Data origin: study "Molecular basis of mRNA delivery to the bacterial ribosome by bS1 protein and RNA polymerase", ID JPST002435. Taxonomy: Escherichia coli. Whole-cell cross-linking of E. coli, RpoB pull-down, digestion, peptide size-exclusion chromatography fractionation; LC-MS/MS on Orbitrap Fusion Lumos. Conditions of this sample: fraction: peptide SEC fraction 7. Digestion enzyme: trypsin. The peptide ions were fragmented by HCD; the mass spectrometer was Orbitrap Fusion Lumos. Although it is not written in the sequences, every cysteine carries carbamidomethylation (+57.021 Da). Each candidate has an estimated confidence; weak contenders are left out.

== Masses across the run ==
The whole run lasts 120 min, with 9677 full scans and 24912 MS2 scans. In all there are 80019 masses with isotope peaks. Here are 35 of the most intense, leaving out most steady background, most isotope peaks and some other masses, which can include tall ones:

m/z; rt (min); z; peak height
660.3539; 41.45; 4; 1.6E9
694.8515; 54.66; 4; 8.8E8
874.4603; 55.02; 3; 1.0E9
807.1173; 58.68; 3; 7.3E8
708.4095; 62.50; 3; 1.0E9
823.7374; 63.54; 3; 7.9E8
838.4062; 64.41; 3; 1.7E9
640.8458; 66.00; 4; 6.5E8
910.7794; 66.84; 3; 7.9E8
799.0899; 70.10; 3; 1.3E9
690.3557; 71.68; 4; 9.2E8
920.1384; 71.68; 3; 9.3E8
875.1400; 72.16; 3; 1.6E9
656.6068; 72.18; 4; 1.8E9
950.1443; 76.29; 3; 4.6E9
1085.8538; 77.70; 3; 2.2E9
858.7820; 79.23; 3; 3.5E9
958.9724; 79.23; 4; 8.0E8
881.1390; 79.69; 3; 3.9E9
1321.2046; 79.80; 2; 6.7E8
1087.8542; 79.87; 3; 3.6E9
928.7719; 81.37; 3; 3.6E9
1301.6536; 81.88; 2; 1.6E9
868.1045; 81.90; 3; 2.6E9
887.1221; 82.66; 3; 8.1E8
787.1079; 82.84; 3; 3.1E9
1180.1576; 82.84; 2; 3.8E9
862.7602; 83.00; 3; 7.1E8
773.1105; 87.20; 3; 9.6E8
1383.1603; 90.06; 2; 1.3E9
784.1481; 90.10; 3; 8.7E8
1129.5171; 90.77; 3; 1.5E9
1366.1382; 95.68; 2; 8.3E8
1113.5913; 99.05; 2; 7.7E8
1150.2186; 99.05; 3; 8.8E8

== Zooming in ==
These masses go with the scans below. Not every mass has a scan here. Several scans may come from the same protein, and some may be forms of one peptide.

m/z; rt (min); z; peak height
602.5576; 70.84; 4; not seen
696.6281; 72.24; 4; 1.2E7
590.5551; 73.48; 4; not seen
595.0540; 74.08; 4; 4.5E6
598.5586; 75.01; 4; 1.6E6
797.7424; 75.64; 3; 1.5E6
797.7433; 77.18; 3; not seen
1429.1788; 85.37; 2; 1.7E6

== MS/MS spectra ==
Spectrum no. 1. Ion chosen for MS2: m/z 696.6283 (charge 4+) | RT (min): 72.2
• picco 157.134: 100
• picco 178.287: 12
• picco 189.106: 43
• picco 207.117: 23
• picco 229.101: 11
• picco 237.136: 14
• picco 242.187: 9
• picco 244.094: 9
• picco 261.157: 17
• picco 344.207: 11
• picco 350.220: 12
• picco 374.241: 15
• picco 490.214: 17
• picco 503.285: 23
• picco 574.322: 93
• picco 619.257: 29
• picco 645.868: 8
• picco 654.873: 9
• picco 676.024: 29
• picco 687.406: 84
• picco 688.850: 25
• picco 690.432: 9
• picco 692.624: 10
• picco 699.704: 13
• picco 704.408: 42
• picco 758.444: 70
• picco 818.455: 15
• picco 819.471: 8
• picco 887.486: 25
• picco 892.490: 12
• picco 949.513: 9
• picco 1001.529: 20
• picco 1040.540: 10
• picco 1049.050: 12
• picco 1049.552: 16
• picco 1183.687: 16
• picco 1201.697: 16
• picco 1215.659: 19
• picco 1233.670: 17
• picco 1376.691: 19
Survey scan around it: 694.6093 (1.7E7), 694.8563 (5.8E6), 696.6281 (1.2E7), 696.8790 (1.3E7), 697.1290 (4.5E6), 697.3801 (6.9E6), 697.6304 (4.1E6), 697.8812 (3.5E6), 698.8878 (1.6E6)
Interpretation: NKVH[+15.9949]IINLEKTVPMFNEALAELNK isolated at M+2 [about even, 45%]; else N[+0.9840]KVHIINLEKTVPM[+15.9949]FNEALAELNK isolated at M+1 [less likely, 30%]; else NKVHIIN[+0.9840]LEKTVPM[+15.9949]FNEALAELNK isolated at M+1 [less likely, 15%]
From: Small ribosomal subunit protein uS2 (rpsB, P0A7V2)
Identified fragments (top candidate): 229.101: int. PM, 244.094: int. NE, 261.157: y2, 344.207: y6^2, 374.241: y3, 490.214: int. PMFN, 503.285: y4, 574.322: y5, 619.257: int. PMFNE, 687.406: y6, 688.850: y12^2, 704.408: b6-NH3, 758.444: y7, 818.455: b7-NH3, 887.486: y8, 1001.529: y9, 1376.691: y12

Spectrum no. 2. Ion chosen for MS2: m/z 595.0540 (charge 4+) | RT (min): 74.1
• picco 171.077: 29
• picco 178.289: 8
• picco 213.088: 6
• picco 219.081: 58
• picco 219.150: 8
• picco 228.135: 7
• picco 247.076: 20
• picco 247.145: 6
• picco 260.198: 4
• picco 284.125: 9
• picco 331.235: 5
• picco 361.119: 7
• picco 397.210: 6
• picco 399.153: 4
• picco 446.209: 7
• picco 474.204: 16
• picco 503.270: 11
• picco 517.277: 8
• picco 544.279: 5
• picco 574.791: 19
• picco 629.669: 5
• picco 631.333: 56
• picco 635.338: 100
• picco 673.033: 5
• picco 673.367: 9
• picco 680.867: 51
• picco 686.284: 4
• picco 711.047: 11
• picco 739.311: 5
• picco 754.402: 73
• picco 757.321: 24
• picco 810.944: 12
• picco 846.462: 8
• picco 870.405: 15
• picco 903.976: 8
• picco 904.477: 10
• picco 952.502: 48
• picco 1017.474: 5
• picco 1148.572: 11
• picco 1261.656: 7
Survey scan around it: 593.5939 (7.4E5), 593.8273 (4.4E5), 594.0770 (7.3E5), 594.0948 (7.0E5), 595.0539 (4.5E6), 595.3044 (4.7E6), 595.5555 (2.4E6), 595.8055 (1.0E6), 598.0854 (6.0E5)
Interpretation: DMGGLPDALFVIDADHEHIAIK [almost certain, 99%]
From: Small ribosomal subunit protein uS2 (rpsB, P0A7V2)
Identified fragments: 213.088: int. PD, 219.081: a2, 219.150: int. FV-CO, 228.135: int. GGL, 247.076: b2, 247.145: int. FV, 260.198: y2, 284.125: int. PDA, 331.235: y3, 361.119: b4, 397.210: int. LPDA, 446.209: a5, 474.204: b5, 503.270: y13^3, 517.277: y9^2, 544.279: int. PDALF, 574.791: y10^2, 631.333: y11^2, 635.338: y17^3, 673.033: y18^3, 673.367: y18^3 13C, 680.867: y12^2, 686.284: b7, 711.047: y20^3, 739.311: b8-H2O, 754.402: y13^2, 757.321: b8, 810.944: y14^2, 846.462: y15^2, 870.405: b9, 903.976: y16^2, 904.477: y16^2 13C, 952.502: y17^2, 1017.474: b10, 1148.572: y10, 1261.656: y11

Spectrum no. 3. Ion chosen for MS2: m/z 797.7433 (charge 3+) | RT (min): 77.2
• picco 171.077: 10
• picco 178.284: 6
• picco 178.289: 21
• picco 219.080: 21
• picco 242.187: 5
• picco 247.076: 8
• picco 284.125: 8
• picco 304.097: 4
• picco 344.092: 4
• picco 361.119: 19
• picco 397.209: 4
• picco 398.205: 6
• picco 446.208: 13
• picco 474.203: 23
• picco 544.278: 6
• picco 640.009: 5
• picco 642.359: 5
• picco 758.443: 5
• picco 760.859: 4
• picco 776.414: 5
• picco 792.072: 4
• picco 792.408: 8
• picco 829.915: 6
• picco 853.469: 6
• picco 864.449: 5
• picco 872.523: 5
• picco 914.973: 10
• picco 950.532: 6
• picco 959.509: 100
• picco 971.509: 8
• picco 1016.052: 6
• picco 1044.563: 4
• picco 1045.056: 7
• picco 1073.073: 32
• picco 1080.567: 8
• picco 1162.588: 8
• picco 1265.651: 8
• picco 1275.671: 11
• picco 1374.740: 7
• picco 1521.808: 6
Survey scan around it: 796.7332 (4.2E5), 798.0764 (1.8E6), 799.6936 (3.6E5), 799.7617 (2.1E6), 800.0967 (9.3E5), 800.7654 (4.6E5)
Interpretation: DMGGLPDALFVIDADHE[+14.0157]HIAIK [less likely, 20%]; else DMGGLPDALFVIDAD[+14.0157]HEHIAIK [less likely, 10%]; else DMGGLPDALFVID[+14.0157]ADHEHIAIK [less likely, 10%]
Same sequence; the site is what is uncertain.
From: Small ribosomal subunit protein uS2 (rpsB, P0A7V2), if the peptide is right
Identified fragments (top candidate): 219.080: a2, 242.187: y2-H2O, 247.076: b2, 284.125: int. PDA, 304.097: b3, 361.119: b4, 397.209: int. LPDA, 446.208: a5, 474.203: b5, 544.278: int. PDALF, 792.072: precursor-NH3^3, 792.408: precursor-NH3^3 13C, 853.469: y15^2, 959.509: y17^2, 1016.052: y18^2, 1044.563: y19^2, 1045.056: y19^2 13C, 1073.073: y20^2, 1162.588: y10, 1275.671: y11, 1374.740: y12, 1521.808: y13

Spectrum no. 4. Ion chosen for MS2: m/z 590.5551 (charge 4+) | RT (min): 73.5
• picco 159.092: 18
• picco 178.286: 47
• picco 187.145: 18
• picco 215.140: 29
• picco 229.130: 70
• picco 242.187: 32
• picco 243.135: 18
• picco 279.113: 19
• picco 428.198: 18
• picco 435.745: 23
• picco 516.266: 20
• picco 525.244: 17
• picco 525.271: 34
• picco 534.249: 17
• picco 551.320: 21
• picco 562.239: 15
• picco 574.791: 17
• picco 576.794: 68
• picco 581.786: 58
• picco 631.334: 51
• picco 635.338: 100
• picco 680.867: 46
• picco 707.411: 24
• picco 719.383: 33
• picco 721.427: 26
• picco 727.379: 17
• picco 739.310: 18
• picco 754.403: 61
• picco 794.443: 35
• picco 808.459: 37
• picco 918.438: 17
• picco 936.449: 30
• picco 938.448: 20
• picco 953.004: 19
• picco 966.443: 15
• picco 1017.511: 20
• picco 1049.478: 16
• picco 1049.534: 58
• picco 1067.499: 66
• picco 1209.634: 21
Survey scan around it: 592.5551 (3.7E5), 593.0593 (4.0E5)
Interpretation: DMGGLPD[-18.0106]ALFVIDADHEHIAIK [less likely, 20%]; else D[-18.0106]MGGLPDALFVIDADHEHIAIK [less likely, 15%]
Same sequence; the site is what is uncertain.
From: Small ribosomal subunit protein uS2 (rpsB, P0A7V2), if the peptide is right
Identified fragments (top candidate): 242.187: y2-H2O, 574.791: y10^2, 631.334: y11^2, 680.867: y12^2, 739.310: b8, 754.403: y13^2

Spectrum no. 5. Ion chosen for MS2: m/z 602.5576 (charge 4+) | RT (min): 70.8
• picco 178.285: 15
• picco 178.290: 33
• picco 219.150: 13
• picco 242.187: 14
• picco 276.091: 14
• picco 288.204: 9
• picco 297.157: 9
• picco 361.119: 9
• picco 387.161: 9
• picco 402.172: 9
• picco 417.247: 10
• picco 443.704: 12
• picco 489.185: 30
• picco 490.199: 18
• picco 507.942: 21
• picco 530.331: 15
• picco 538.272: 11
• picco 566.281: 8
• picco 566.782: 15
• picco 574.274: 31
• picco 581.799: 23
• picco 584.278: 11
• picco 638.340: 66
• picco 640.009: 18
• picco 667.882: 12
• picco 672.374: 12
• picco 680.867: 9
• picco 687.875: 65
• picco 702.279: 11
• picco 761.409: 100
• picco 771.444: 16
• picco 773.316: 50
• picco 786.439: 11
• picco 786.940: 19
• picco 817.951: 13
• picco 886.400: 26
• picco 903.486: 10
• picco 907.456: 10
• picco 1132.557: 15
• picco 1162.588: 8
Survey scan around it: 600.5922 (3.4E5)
Interpretation: DM[+15.9949]GGLPDALFVIDADHE[+14.0157]HIAIK [less likely, 20%]; else DM[+15.9949]GGLPDALFVID[+14.0157]ADHEHIAIK [less likely, 10%]; else DM[+15.9949]GGLPDALFVIDAD[+14.0157]HEHIAIK [less likely, 10%]
Same sequence; the site is what is uncertain.
From: Small ribosomal subunit protein uS2 (rpsB, P0A7V2), if the peptide is right
Identified fragments (top candidate): 242.187: y2-H2O, 490.199: b5, 507.942: y13^3, 581.799: y10^2, 638.340: y11^2, 640.009: y17^3, 687.875: y12^2, 702.279: b7, 761.409: y13^2, 773.316: b8, 817.951: y14^2, 886.400: b9, 1162.588: y10

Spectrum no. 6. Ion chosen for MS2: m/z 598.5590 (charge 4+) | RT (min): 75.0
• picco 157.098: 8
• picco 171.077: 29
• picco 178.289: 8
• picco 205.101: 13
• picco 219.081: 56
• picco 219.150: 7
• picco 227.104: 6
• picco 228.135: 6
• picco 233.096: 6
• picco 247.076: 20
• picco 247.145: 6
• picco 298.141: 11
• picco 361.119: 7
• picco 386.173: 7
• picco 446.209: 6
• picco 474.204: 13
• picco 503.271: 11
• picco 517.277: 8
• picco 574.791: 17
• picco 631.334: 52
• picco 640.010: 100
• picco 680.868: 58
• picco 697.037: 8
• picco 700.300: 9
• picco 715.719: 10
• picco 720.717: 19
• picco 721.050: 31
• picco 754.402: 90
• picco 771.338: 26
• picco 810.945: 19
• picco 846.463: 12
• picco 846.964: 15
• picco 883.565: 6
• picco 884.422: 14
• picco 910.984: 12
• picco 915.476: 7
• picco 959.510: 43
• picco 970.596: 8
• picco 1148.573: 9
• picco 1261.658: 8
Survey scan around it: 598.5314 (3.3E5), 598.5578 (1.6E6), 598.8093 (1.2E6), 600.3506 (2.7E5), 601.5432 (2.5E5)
Interpretation: not identified

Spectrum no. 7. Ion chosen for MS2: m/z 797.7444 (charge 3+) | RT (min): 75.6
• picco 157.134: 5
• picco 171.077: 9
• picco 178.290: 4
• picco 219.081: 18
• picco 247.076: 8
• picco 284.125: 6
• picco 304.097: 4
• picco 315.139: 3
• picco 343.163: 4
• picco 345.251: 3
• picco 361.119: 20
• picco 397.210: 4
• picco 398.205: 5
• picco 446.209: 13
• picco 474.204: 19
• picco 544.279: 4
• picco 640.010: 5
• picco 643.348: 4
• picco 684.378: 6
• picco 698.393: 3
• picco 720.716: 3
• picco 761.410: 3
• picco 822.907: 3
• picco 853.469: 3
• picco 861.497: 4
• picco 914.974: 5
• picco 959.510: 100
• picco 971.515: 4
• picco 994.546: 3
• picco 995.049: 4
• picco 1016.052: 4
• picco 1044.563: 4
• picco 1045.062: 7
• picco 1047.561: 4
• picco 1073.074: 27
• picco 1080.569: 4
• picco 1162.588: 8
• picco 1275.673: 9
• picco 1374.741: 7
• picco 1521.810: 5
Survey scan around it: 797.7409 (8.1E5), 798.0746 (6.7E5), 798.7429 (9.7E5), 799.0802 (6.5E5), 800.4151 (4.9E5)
Interpretation: DMGGLPDALFVIDADHE[+14.0157]HIAIK [about even, 45%]; else DMGGLPDALFVIDADHEHIAIK[+14.0157] [less likely, 10%]
Same sequence; the site is what is uncertain.
From: Small ribosomal subunit protein uS2 (rpsB, P0A7V2), if the peptide is right
Identified fragments (top candidate): 219.081: a2, 247.076: b2, 284.125: int. PDA, 304.097: b3, 361.119: b4, 397.210: int. LPDA, 446.209: a5, 474.204: b5, 544.279: int. PDALF, 643.348: int. PDALFV, 761.410: y13^2, 853.469: y15^2, 861.497: y7, 959.510: y17^2, 1016.052: y18^2, 1044.563: y19^2, 1045.062: y19^2 13C, 1047.561: y9, 1073.074: y20^2, 1162.588: y10, 1275.673: y11, 1374.741: y12, 1521.810: y13

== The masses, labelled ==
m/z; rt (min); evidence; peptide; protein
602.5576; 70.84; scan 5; DM[+15.9949]GGLPDALFVIDADHE[+14.0157]HIAIK (only a guess); rpsB, if the peptide is right
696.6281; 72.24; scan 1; NKVH[+15.9949]IINLEKTVPMFNEALAELNK isolated at M+2 (modification uncertain); rpsB
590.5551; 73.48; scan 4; DMGGLPD[-18.0106]ALFVIDADHEHIAIK (only a guess); rpsB, if the peptide is right
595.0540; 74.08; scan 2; DMGGLPDALFVIDADHEHIAIK; rpsB
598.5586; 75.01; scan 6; unknown; -
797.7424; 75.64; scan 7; DMGGLPDALFVIDADHE[+14.0157]HIAIK (only a guess); rpsB, if the peptide is right
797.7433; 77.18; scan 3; DMGGLPDALFVIDADHE[+14.0157]HIAIK (only a guess); rpsB, if the peptide is right
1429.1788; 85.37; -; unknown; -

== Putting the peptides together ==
- Scans 1 and 2: 2 peptides of Small ribosomal subunit protein uS2 (rpsB, P0A7V2). These scans cover residues 36-59 and 153-174 of its 241 residues. Scans 3, 4, 5 and 7 may belong here too.